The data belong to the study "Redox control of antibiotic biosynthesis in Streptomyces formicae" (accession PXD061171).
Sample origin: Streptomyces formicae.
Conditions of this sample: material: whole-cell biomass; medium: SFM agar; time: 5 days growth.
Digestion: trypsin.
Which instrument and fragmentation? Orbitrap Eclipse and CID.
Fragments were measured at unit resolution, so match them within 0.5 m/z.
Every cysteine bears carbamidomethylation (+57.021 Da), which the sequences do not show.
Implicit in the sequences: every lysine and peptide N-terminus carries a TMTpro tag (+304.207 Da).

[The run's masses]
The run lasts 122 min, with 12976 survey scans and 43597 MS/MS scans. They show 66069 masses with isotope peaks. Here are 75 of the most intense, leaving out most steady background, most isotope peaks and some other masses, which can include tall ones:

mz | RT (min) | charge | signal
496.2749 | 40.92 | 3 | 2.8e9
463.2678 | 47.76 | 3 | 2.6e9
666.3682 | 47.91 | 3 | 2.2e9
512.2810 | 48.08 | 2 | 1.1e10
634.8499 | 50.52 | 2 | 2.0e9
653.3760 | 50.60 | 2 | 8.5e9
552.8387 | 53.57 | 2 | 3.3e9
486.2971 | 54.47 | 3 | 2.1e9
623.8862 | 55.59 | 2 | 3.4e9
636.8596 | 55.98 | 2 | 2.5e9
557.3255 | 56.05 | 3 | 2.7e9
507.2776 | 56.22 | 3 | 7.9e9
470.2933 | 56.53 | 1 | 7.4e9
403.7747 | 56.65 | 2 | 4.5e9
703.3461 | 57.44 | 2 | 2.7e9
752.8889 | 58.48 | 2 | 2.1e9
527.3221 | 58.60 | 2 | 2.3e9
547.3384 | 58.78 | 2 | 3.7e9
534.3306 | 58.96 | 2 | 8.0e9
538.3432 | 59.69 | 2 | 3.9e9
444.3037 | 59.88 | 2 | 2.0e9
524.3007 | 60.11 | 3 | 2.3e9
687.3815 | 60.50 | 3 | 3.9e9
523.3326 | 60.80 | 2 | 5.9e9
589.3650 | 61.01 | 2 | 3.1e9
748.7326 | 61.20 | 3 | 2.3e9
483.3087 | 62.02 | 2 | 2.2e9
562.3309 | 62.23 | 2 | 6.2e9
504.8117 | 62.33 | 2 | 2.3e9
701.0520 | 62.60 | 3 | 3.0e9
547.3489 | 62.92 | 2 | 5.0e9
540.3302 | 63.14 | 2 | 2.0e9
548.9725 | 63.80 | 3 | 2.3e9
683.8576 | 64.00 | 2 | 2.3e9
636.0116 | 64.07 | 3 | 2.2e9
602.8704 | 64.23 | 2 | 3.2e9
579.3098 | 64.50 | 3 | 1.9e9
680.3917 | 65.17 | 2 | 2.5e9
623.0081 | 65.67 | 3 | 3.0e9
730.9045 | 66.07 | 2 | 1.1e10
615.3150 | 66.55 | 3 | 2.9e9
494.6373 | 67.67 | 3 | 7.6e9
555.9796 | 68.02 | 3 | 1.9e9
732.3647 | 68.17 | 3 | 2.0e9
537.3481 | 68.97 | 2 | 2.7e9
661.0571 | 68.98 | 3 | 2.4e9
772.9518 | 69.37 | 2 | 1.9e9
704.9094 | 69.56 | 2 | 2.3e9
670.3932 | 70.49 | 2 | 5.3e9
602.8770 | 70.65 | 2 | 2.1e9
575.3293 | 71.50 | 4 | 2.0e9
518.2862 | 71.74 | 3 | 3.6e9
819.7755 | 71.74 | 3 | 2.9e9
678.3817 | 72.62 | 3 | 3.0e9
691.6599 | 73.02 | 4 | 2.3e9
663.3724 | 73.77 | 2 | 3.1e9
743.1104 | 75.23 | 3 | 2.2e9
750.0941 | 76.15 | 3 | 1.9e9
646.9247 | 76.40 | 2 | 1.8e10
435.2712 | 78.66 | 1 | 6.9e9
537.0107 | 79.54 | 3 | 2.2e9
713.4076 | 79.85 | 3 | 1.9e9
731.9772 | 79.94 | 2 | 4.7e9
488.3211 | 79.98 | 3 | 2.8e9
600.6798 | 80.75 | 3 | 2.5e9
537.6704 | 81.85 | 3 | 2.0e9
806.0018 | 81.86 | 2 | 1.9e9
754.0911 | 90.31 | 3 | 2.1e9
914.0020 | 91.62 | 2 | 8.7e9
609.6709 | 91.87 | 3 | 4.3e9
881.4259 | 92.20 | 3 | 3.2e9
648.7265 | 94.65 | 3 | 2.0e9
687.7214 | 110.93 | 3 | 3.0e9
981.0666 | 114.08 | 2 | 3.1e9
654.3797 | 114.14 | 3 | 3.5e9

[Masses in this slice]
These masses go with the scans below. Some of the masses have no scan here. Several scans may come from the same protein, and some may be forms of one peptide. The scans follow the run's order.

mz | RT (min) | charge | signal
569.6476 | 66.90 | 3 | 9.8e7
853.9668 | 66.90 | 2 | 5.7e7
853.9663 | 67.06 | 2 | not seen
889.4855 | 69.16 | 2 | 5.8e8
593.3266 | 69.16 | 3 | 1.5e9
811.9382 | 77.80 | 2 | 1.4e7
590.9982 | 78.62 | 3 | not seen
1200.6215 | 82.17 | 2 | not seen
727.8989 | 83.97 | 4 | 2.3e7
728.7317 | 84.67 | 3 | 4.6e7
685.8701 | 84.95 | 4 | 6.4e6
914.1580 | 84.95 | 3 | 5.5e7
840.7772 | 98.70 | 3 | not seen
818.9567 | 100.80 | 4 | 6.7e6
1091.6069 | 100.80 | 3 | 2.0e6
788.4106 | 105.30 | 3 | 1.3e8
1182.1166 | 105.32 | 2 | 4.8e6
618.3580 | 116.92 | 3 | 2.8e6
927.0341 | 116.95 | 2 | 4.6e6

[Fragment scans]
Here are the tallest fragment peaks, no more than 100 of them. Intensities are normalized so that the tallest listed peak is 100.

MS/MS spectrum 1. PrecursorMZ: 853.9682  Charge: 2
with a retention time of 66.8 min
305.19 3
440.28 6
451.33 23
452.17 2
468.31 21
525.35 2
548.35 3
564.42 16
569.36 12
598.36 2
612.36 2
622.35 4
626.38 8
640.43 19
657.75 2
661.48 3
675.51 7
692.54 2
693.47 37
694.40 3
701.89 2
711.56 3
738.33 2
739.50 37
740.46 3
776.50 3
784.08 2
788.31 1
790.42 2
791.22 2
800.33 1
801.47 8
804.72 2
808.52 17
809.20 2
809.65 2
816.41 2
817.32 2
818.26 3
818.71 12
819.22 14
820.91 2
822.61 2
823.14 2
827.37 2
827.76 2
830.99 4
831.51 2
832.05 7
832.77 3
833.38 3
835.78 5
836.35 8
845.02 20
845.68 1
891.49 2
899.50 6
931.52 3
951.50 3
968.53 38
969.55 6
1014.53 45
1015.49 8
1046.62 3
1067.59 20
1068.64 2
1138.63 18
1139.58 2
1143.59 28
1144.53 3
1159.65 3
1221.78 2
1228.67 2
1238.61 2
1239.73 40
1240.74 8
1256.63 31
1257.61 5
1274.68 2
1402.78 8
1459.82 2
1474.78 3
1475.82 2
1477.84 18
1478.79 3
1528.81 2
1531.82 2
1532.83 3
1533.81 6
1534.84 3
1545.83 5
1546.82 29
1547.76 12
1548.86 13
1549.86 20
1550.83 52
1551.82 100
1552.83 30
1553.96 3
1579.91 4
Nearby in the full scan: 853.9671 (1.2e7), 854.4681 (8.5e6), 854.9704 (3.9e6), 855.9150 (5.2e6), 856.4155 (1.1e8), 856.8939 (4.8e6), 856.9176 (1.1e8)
Interpretation: YTAVCDELK
Estimated confidence: firm
Source protein: Uncharacterized protein (KY5_6407c, A0A291QJ05)
Matched peaks:
- 451.33: y1
- 564.42: y2
- 693.47: y3
- 808.52: y4
- 968.53: y5
- 1067.59: y6
- 1138.63: y7
- 1239.73: y8
- 468.31: b1
- 569.36: b2
- 640.43: b3
- 739.50: b4
- 899.50: b5
- 1014.53: b6
- 1143.59: b7
- 1256.63: b8
- 675.51: y3-H2O
- 951.50: y5-NH3
- 622.35: b3-H2O
- 1238.61: b8-H2O
- 440.28: a1
- 612.36: a3
- 711.56: a4
- 1228.67: a8
- 845.02: precursor-H2O++
- 452.17: y1 13C
- 694.40: y3 13C
- 740.46: b4 13C
- 969.55: y5 13C
- 1015.49: b6 13C
- 1068.64: y6 13C
- 1139.58: y7 13C
- 1144.53: b7 13C
- 1240.74: y8 13C
- 1257.61: b8 13C

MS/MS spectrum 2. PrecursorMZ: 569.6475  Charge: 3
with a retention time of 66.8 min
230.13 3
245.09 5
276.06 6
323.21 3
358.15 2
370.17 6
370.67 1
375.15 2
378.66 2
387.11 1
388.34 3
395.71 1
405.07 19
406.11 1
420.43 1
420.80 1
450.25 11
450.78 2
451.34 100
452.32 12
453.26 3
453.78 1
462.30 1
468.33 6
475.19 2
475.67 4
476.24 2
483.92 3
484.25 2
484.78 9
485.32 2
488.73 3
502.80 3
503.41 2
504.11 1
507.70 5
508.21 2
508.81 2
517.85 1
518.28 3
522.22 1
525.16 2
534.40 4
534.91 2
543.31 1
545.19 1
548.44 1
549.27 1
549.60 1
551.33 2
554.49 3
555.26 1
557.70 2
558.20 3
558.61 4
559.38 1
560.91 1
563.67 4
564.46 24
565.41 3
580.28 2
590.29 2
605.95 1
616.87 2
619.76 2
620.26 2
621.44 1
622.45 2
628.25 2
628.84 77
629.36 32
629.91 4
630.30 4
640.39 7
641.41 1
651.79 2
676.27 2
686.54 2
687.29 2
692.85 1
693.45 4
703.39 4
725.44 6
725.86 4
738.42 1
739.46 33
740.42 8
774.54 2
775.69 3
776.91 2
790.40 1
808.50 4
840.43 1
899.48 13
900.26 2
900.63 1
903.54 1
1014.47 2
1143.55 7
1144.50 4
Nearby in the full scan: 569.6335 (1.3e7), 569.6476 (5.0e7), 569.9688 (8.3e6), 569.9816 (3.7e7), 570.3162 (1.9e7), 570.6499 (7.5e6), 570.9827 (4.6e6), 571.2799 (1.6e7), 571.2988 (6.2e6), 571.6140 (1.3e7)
Same neutral mass as scan 1, at another charge and at about the same time. Shared peaks include that scan's b3, b4, b5, b7, y1, y2, y3 and y4.
Interpretation: YTAVCDELK
Estimated confidence: firm
Source protein: Uncharacterized protein (KY5_6407c, A0A291QJ05)
Matched peaks:
- 451.34: y1
- 564.46: y2
- 693.45: y3
- 808.50: y4
- 405.07: y4++
- 484.78: y5++
- 534.40: y6++
- 468.33: b1
- 640.39: b3
- 739.46: b4
- 899.48: b5
- 450.25: b5++
- 1143.55: b7
- 628.84: b8++
- 452.32: y1 13C
- 565.41: y2 13C
- 641.41: b3 13C
- 740.42: b4 13C
- 1144.50: b7 13C

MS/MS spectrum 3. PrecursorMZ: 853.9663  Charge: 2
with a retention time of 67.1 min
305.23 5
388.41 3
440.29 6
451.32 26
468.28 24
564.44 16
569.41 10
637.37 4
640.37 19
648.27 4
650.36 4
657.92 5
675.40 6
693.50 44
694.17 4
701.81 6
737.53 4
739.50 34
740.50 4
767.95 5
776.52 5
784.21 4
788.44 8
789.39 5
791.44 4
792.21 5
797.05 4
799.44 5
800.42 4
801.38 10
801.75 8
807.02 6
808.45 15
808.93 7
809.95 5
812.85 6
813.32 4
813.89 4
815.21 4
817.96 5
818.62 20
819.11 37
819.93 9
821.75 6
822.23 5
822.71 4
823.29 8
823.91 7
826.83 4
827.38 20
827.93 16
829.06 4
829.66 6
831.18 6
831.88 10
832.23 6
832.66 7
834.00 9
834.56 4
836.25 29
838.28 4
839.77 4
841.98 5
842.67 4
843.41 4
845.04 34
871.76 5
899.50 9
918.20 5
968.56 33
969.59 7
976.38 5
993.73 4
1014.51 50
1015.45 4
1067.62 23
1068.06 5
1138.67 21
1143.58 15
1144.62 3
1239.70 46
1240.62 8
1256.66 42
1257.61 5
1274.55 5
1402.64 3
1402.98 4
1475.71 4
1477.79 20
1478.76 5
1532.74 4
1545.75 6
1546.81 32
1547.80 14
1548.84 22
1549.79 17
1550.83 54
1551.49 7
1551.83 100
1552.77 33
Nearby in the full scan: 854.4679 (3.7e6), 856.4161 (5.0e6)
The same neutral mass as scan 2, at another charge and at about the same time. Shared peaks include scan 2's b3, b4, b5, b7, y1, y2, y3 and y4.
Interpretation: YTAVCDELK
Estimated confidence: firm
Source protein: Uncharacterized protein (KY5_6407c, A0A291QJ05)
Matched peaks:
- 451.32: y1
- 564.44: y2
- 693.50: y3
- 808.45: y4
- 968.56: y5
- 1067.62: y6
- 1138.67: y7
- 1239.70: y8
- 468.28: b1
- 569.41: b2
- 640.37: b3
- 739.50: b4
- 899.50: b5
- 1014.51: b6
- 1143.58: b7
- 1256.66: b8
- 675.40: y3-H2O
- 791.44: y4-NH3
- 440.29: a1
- 845.04: precursor-H2O++
- 740.50: b4 13C
- 969.59: y5 13C
- 1015.45: b6 13C
- 1144.62: b7 13C
- 1240.62: y8 13C
- 1257.61: b8 13C

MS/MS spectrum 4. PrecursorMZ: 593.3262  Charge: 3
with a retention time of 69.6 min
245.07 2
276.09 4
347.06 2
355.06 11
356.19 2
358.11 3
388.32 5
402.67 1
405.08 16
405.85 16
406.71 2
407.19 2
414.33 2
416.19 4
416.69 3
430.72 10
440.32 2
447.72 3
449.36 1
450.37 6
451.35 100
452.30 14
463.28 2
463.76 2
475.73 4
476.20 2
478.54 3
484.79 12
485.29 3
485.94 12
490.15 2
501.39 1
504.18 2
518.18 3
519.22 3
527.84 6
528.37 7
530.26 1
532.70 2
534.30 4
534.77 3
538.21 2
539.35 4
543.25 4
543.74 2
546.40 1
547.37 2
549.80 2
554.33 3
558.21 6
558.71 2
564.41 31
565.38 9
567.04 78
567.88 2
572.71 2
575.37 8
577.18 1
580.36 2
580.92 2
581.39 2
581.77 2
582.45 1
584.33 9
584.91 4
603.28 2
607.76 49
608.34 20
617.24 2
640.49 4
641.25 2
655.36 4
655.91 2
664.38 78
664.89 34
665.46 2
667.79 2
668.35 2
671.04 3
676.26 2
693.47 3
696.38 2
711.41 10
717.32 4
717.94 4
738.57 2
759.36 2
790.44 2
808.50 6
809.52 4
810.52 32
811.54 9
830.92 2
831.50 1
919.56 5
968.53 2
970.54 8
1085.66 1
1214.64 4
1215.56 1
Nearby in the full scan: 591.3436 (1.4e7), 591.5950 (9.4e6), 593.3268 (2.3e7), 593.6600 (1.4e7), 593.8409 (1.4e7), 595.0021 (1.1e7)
Against scan 1, the neutral mass is about 71.03 Da heavier. The peaks in common include that scan's y1, y2, y4 and y5. Moved by the same mass: scan 1's b1 to 539.35 (b2 here), b2 to 640.49 (b3 here), b3 to 711.41 (b4 here), b4 to 810.52 (b5 here), b5 to 970.54 (b6 here).
Interpretation: AYTAVCDELK
Estimated confidence: firm
Source protein: Uncharacterized protein (KY5_6407c, A0A291QJ05)
Matched peaks:
- 451.35: y1
- 564.41: y2
- 808.50: y4
- 968.53: y5
- 484.79: y5++
- 539.35: b2
- 640.49: b3
- 711.41: b4
- 810.52: b5
- 970.54: b6
- 543.25: b7++
- 1214.64: b8
- 607.76: b8++
- 664.38: b9++
- 790.44: y4-H2O
- 655.36: b9-H2O++
- 452.30: y1 13C
- 565.38: y2 13C
- 811.54: b5 13C
- 1215.56: b8 13C

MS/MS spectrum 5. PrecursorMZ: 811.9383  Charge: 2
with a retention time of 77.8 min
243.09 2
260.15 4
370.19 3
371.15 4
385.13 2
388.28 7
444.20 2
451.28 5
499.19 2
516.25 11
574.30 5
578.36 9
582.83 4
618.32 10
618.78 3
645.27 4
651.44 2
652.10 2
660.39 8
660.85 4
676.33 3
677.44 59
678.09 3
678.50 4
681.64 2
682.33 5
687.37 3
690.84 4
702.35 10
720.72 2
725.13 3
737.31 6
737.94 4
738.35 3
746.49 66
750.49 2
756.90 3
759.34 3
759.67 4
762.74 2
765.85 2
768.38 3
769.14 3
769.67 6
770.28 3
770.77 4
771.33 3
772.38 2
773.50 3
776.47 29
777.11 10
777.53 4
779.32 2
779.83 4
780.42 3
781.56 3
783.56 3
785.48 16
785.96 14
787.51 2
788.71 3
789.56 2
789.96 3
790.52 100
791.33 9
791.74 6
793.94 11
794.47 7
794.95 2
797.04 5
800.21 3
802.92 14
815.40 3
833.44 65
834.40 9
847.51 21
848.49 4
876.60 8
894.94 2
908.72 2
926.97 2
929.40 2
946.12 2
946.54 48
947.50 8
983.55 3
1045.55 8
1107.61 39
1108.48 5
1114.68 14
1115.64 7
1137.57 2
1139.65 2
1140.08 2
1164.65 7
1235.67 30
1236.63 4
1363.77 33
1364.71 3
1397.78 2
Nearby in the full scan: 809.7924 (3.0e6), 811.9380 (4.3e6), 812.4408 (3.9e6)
Interpretation: SDAVLGPYGAQQL
Estimated confidence: firm
Source protein: Uncharacterized protein (KY5_6407c, A0A291QJ05)
Matched peaks:
- 260.15: y2
- 388.28: y3
- 516.25: y5
- 776.47: y7
- 833.44: y8
- 946.54: y9
- 1045.55: y10
- 578.36: b3
- 677.44: b4
- 790.52: b5
- 847.51: b6
- 1107.61: b8
- 1164.65: b9
- 1235.67: b10
- 1363.77: b11
- 370.19: y3-H2O
- 815.40: y8-H2O
- 802.92: precursor-H2O++
- 791.33: b5 13C
- 834.40: y8 13C
- 848.49: b6 13C
- 947.50: y9 13C
- 1108.48: b8 13C
- 1236.63: b10 13C
- 1364.71: b11 13C

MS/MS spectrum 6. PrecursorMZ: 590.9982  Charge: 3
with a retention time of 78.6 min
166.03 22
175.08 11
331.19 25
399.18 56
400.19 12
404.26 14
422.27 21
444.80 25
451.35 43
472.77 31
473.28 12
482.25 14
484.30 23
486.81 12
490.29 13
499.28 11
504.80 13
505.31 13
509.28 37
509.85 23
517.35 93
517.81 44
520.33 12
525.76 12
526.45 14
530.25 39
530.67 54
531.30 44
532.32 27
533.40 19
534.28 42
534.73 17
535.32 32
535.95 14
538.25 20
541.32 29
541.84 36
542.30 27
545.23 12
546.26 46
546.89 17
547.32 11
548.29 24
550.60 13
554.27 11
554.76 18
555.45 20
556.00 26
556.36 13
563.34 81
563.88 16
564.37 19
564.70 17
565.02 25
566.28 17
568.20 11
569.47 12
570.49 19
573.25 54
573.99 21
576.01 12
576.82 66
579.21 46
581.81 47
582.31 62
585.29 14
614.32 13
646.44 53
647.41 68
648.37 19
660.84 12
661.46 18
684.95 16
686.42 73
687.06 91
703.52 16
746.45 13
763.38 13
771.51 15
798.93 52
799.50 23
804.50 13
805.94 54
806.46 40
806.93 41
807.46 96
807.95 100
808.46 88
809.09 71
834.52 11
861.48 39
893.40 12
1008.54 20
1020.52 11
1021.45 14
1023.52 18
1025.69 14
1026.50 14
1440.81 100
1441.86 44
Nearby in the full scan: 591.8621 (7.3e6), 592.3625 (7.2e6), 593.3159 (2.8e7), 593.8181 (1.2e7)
Interpretation: VLEGTGFVFADRR
Estimated confidence: firm
Source protein: Putative serine protease (KY5_4342, A0A291QC37)
Matched peaks:
- 175.08: y1
- 331.19: y2
- 763.38: y6
- 484.30: y8++
- 534.73: y9++
- 563.34: y10++
- 404.26: b1
- 646.44: b3
- 703.52: b4
- 804.50: b5
- 861.48: b6
- 1008.54: b7
- 504.80: b7++
- 1440.81: b11
- 798.93: b12++
- 499.28: y4-H2O
- 746.45: y6-NH3
- 422.27: b6-H2O++
- 517.35: y4 or b2
- 554.27: b8++ or y10-H2O++
- 585.29: precursor-H2O+++
- 1441.86: b11 13C

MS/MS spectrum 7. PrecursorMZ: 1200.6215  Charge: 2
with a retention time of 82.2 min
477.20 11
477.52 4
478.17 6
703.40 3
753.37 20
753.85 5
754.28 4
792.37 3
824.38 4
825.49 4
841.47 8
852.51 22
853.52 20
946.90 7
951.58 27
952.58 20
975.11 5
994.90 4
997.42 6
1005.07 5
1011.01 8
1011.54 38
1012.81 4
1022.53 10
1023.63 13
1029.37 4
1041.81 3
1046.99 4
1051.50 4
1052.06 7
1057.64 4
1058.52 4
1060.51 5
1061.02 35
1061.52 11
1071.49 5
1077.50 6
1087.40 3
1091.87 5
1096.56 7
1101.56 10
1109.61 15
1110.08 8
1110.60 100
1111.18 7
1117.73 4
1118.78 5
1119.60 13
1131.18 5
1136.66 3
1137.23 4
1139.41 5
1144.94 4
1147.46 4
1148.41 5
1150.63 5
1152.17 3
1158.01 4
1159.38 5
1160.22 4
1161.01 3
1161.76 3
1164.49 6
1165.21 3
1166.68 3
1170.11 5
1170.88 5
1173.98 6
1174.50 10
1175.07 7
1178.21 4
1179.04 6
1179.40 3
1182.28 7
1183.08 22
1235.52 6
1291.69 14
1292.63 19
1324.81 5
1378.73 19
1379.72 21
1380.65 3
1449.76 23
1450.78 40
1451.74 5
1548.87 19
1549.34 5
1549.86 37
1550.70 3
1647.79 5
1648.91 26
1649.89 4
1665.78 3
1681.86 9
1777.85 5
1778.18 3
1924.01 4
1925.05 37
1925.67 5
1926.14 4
Interpretation: GDFEVVASGGTSGGRPLEVVY
Estimated confidence: firm
Source protein: Uncharacterized protein (KY5_6407c, A0A291QJ05)
Matched peaks:
- 1291.69: y13
- 1378.73: y14
- 1449.76: y15
- 1548.87: y16
- 1924.01: y19
- 477.20: b2
- 753.37: b4
- 852.51: b5
- 951.58: b6
- 1022.53: b7
- 1109.61: b8
- 1166.68: b9
- 1324.81: b11
- 1681.86: b15
- 1061.02: b19++
- 1110.08: b20++
- 1058.52: y10-H2O
- 1450.78: b13-H2O
- 952.58: b6 13C
- 1451.74: b13-H2O 13C

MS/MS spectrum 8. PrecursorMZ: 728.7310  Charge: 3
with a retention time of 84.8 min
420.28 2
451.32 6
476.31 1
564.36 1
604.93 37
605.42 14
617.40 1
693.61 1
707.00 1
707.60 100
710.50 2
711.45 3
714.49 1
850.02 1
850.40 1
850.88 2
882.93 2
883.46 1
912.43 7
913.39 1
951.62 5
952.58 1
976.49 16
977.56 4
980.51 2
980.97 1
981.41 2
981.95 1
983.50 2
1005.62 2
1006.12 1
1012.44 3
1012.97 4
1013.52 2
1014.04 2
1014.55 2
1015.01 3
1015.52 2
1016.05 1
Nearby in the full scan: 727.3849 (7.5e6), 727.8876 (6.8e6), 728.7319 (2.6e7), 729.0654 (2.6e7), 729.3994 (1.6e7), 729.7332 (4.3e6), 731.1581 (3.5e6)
Interpretation: DFFM[Oxidation]DTRPGLVVPLTR
Estimated confidence: good
Source protein: Uncharacterized protein (KY5_6407c, A0A291QJ05)
Matched peaks:
- 951.62: y9
- 604.93: y11++
- 882.93: y15++
- 976.49: b5
- 1005.62: b15++
- 952.58: y9 13C
- 977.56: b5 13C

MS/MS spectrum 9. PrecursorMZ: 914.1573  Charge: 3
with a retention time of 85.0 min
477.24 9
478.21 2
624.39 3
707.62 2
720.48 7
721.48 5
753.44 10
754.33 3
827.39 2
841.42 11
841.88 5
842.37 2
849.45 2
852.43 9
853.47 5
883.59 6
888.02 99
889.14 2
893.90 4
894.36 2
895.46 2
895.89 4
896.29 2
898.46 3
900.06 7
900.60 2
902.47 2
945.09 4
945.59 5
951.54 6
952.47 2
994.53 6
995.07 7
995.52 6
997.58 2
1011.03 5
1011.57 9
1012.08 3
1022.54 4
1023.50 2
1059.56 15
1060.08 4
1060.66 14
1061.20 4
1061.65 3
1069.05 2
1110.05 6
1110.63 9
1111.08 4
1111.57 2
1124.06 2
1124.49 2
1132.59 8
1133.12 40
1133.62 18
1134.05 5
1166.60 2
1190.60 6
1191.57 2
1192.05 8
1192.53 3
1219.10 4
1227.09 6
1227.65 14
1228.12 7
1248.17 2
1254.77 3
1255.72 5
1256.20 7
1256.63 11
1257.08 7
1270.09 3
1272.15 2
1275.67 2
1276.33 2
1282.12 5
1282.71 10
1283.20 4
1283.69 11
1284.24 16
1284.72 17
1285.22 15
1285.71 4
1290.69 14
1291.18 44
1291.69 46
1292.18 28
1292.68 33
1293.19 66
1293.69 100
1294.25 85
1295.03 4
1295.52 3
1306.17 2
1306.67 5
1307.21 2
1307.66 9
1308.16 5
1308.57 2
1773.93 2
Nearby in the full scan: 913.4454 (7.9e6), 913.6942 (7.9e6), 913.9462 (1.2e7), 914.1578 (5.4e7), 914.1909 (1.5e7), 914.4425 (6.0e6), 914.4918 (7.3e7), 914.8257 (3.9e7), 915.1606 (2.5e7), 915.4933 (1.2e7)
Compared with scan 7, the neutral mass is about 340.22 Da heavier. Shared peaks include scan 7's b2, b4, b5, b6, b7, b9 and b20++.
Interpretation: GDFEVVASGGTSGGRPLEVVYALR
Estimated confidence: good
Source protein: Uncharacterized protein (KY5_6407c, A0A291QJ05)
Matched peaks:
- 720.48: y6
- 1059.56: y9
- 895.46: y18++
- 945.09: y19++
- 1132.59: y22++
- 477.24: b2
- 624.39: b3
- 753.44: b4
- 852.43: b5
- 951.54: b6
- 1022.54: b7
- 1166.60: b9
- 841.42: b15++
- 1011.03: b18++
- 1110.05: b20++
- 1227.09: b22++
- 1283.69: b23++
- 1254.77: y11-H2O
- 1255.72: y11-NH3
- 1306.67: b11-H2O
- 1307.66: b11-NH3
- 478.21: b2 13C
- 754.33: b4 13C
- 853.47: b5 13C
- 952.47: b6 13C
- 1023.50: b7 13C

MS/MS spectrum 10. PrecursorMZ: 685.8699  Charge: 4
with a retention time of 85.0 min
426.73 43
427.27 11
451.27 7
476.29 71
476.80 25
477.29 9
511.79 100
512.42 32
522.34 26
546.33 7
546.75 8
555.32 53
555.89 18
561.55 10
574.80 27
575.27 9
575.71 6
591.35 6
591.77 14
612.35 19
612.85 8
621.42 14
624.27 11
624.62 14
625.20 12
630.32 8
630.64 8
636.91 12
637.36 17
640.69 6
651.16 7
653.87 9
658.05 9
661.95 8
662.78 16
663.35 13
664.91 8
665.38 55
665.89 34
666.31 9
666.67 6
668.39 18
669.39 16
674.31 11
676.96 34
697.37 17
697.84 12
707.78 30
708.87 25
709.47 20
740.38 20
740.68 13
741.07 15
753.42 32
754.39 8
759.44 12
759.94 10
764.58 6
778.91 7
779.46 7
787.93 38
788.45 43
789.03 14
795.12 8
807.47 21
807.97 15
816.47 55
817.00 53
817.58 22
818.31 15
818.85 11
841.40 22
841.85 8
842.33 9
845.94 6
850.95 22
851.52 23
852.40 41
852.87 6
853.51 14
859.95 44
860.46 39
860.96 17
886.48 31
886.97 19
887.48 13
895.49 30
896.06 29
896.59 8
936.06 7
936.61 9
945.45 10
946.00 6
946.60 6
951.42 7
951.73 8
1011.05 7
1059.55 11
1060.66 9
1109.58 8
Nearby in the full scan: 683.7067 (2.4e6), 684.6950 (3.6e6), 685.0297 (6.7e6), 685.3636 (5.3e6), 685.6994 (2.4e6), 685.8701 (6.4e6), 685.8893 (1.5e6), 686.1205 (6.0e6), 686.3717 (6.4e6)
Same neutral mass as scan 9, in a different charge state and at about the same time. Recurring here: scan 9's b3, b4, b5, b6, b15++, b18++, y9 and y18++.
Interpretation: GDFEVVASGGTSGGRPLEVVYALR
Estimated confidence: firm
Source protein: Uncharacterized protein (KY5_6407c, A0A291QJ05)
Matched peaks:
- 522.34: y4
- 621.42: y5
- 1059.55: y9
- 665.38: y12++
- 759.44: y14++
- 787.93: y15++
- 816.47: y16++
- 859.95: y17++
- 895.49: y18++
- 624.27: b3
- 753.42: b4
- 852.40: b5
- 951.42: b6
- 1109.58: b8
- 841.40: b15++
- 1011.05: b18++
- 936.06: y19-H2O++
- 754.39: b4 13C

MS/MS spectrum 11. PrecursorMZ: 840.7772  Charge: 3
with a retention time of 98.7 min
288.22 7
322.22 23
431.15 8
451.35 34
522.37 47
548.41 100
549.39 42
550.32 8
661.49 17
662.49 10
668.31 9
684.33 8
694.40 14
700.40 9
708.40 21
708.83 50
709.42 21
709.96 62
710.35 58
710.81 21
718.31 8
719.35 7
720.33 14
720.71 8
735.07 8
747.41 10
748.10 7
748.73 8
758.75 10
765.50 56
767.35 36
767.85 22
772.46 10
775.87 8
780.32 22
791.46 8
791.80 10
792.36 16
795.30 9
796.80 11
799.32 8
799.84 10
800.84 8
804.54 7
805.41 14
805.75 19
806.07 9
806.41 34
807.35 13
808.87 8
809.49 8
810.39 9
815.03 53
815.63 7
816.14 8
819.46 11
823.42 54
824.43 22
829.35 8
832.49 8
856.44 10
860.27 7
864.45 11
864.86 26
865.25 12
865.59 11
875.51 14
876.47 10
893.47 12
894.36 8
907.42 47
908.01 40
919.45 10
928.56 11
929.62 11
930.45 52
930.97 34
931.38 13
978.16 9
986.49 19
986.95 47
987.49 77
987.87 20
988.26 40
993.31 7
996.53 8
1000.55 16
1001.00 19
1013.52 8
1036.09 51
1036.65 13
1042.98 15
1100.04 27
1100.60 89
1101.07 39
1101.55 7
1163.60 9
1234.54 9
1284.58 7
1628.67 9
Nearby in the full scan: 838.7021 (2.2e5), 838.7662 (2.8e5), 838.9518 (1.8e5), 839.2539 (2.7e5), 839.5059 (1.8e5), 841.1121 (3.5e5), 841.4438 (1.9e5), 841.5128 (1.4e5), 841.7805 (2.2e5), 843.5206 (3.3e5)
Interpretation: unassigned

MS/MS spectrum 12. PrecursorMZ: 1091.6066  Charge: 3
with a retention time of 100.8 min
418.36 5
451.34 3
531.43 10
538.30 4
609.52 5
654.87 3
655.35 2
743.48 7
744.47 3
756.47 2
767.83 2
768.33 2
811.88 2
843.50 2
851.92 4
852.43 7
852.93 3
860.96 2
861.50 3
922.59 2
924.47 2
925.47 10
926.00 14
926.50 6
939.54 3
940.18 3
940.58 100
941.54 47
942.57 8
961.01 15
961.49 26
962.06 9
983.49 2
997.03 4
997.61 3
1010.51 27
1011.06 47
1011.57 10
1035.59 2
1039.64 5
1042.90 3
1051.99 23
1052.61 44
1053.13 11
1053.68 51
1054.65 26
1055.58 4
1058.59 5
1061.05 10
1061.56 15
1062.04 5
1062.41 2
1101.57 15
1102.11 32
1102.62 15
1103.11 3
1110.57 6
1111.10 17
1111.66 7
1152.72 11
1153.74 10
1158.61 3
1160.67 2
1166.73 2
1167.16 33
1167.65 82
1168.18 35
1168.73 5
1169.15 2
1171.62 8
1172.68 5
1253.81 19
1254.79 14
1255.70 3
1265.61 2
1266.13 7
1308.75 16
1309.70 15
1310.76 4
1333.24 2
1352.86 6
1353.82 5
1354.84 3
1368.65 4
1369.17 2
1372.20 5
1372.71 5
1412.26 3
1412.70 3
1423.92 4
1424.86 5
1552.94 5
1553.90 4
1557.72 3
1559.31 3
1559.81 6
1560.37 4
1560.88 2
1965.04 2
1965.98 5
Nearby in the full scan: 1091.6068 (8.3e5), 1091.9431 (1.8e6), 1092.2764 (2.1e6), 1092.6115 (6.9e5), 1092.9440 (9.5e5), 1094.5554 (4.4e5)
Interpretation: LIPDWELHPESVEAVTVLPSFASK
Estimated confidence: firm
Source protein: Uncharacterized protein (KY5_6407c, A0A291QJ05)
Matched peaks:
- 451.34: y1
- 538.30: y2
- 609.52: y3
- 756.47: y4
- 843.50: y5
- 940.58: y6
- 1053.68: y7
- 1152.72: y8
- 1253.81: y9
- 1352.86: y10
- 1423.92: y11
- 1552.94: y12
- 1965.04: y16
- 418.36: b1
- 531.43: b2
- 743.48: b4
- 1058.59: b6
- 1171.62: b7
- 1308.75: b8
- 654.87: b8++
- 925.47: b13++
- 961.49: b14++
- 1010.51: b15++
- 1061.56: b16++
- 1111.10: b17++
- 1167.16: b18++
- 922.59: y6-H2O
- 1035.59: y7-H2O
- 1101.57: b17-H2O++
- 1051.99: y17++ or b16-H2O++
- 744.47: b4 13C
- 941.54: y6 13C
- 1054.65: y7 13C
- 1254.79: y9 13C
- 1309.70: b8 13C
- 1353.82: y10 13C
- 1553.90: y12 13C

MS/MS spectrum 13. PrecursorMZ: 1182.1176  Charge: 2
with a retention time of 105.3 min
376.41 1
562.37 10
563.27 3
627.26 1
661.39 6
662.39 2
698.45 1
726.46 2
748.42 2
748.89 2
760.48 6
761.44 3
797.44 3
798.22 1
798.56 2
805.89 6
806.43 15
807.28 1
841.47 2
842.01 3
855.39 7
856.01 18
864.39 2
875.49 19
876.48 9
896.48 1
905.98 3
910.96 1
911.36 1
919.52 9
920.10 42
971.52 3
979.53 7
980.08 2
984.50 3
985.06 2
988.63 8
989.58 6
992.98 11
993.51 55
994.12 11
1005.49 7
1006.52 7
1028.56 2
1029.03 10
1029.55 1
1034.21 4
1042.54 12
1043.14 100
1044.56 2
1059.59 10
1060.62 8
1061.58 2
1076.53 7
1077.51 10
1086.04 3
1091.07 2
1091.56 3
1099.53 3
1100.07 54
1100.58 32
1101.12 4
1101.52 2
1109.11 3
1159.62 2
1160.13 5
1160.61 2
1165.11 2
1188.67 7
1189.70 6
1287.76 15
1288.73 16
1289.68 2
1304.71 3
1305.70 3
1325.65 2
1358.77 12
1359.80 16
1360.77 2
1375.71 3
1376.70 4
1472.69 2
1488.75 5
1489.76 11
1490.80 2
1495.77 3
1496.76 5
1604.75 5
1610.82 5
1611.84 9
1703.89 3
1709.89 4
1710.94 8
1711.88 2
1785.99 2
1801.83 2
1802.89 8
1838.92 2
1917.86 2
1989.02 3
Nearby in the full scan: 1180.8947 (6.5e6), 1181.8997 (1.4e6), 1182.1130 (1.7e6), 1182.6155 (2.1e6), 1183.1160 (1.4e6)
Interpretation: AADVVDLAEVAHDVQFVNF
Estimated confidence: firm
Source protein: Uncharacterized protein (KY5_6407c, A0A291QJ05)
Matched peaks:
- 1005.49: y8
- 1076.53: y9
- 1304.71: y11
- 1375.71: y12
- 1488.75: y13
- 562.37: b3
- 661.39: b4
- 760.48: b5
- 875.49: b6
- 988.63: b7
- 1059.59: b8
- 1188.67: b9
- 1287.76: b10
- 1358.77: b11
- 1495.77: b12
- 748.42: b12++
- 1610.82: b13
- 805.89: b13++
- 1709.89: b14
- 919.52: b15++
- 993.51: b16++
- 1100.07: b18++
- 971.52: b7-NH3
- 1160.61: a9
- 1042.54: b17++ or b8-NH3
- 563.27: b3 13C
- 662.39: b4 13C
- 761.44: b5 13C
- 876.48: b6 13C
- 989.58: b7 13C
- 1060.62: b8 13C
- 1189.70: b9 13C

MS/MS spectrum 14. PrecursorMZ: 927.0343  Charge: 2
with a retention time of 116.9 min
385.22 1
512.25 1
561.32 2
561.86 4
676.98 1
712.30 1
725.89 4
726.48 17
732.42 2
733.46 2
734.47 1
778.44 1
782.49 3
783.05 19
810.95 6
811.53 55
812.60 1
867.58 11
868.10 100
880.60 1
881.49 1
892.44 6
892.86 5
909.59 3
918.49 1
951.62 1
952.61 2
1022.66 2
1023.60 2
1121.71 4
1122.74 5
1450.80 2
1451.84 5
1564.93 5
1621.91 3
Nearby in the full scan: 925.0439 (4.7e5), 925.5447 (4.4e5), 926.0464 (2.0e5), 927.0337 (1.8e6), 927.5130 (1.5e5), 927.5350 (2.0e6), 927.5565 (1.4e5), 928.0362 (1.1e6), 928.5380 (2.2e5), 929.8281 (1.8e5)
Interpretation: TITLFAAVDDVLGLT
Estimated confidence: good
Source protein: Uncharacterized protein (KY5_6407c, A0A291QJ05)
Matched peaks:
- 733.46: b4
- 880.60: b5
- 951.62: b6
- 1022.66: b7
- 1121.71: b8
- 1450.80: b11
- 734.47: b4 13C

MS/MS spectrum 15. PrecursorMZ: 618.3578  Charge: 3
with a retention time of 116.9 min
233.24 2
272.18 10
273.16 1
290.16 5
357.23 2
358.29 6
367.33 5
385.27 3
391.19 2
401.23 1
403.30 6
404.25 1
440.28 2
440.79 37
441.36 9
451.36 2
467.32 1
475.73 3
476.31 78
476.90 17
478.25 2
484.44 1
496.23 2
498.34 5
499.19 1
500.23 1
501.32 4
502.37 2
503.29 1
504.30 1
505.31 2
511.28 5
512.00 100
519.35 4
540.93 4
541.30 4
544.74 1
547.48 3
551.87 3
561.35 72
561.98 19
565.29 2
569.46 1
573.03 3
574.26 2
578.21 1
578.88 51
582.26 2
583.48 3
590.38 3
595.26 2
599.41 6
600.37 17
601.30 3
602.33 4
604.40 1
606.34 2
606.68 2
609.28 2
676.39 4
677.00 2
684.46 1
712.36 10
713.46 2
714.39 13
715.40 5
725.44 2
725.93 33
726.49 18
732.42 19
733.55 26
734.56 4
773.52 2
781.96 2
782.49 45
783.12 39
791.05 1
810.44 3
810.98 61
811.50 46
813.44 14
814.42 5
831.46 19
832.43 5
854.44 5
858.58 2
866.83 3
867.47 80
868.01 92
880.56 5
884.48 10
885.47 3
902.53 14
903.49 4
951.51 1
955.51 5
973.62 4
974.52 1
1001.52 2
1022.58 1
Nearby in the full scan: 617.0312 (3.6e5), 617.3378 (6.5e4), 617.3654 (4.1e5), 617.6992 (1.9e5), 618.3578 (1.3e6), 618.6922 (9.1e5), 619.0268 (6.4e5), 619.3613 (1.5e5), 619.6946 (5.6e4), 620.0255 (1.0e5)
Interpretation: TITLFAAVDDVLGLT
Estimated confidence: good
Source protein: Uncharacterized protein (KY5_6407c, A0A291QJ05)
Matched peaks:
- 290.16: y3
- 403.30: y4
- 732.42: y7
- 831.46: y8
- 902.53: y9
- 973.62: y10
- 519.35: b2
- 733.55: b4
- 880.56: b5
- 512.00: b7++
- 561.35: b8++
- 676.39: b10++
- 725.93: b11++
- 782.49: b12++
- 810.98: b13++
- 867.47: b14++
- 272.18: y3-H2O
- 385.27: y4-H2O
- 599.41: y6-H2O
- 714.39: y7-H2O
- 813.44: y8-H2O
- 884.48: y9-H2O
- 404.25: y4 13C
- 715.40: y7-H2O 13C
- 734.56: b4 13C
- 814.42: y8-H2O 13C
- 832.43: y8 13C
- 885.47: y9-H2O 13C
- 903.49: y9 13C
- 974.52: y10 13C

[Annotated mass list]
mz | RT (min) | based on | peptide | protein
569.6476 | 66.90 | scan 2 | YTAVCDELK | Uncharacterized protein (A0A291QJ05)
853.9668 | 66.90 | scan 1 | YTAVCDELK | Uncharacterized protein (A0A291QJ05)
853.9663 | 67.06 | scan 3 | YTAVCDELK | Uncharacterized protein (A0A291QJ05)
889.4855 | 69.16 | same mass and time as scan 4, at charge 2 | AYTAVCDELK | Uncharacterized protein (A0A291QJ05)
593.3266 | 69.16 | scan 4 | AYTAVCDELK | Uncharacterized protein (A0A291QJ05)
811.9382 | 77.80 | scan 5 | SDAVLGPYGAQQL | Uncharacterized protein (A0A291QJ05)
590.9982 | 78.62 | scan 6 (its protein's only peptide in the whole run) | VLEGTGFVFADRR | Putative serine protease (A0A291QC37) (rests on one peptide)
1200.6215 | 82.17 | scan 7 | GDFEVVASGGTSGGRPLEVVY | Uncharacterized protein (A0A291QJ05)
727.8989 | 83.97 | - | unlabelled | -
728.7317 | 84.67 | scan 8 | DFFM[Oxidation]DTRPGLVVPLTR | Uncharacterized protein (A0A291QJ05)
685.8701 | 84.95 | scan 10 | GDFEVVASGGTSGGRPLEVVYALR | Uncharacterized protein (A0A291QJ05)
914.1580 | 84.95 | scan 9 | GDFEVVASGGTSGGRPLEVVYALR | Uncharacterized protein (A0A291QJ05)
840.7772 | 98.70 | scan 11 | unlabelled | -
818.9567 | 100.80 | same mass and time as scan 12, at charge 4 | LIPDWELHPESVEAVTVLPSFASK | Uncharacterized protein (A0A291QJ05)
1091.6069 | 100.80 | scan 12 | LIPDWELHPESVEAVTVLPSFASK | Uncharacterized protein (A0A291QJ05)
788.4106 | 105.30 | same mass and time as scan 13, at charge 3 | AADVVDLAEVAHDVQFVNF | Uncharacterized protein (A0A291QJ05)
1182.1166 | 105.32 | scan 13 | AADVVDLAEVAHDVQFVNF | Uncharacterized protein (A0A291QJ05)
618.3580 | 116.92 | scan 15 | TITLFAAVDDVLGLT | Uncharacterized protein (A0A291QJ05)
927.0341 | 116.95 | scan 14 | TITLFAAVDDVLGLT | Uncharacterized protein (A0A291QJ05)

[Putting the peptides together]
- Scans 1, 2, 3, 4, 5, 7, 8, 9, 10, 12, 13, 14 and 15: 9 peptides of Uncharacterized protein (KY5_6407c, A0A291QJ05). These scans cover residues 30-53, 126-165, 407-435, 440-454 and 457-469 of its 525 residues.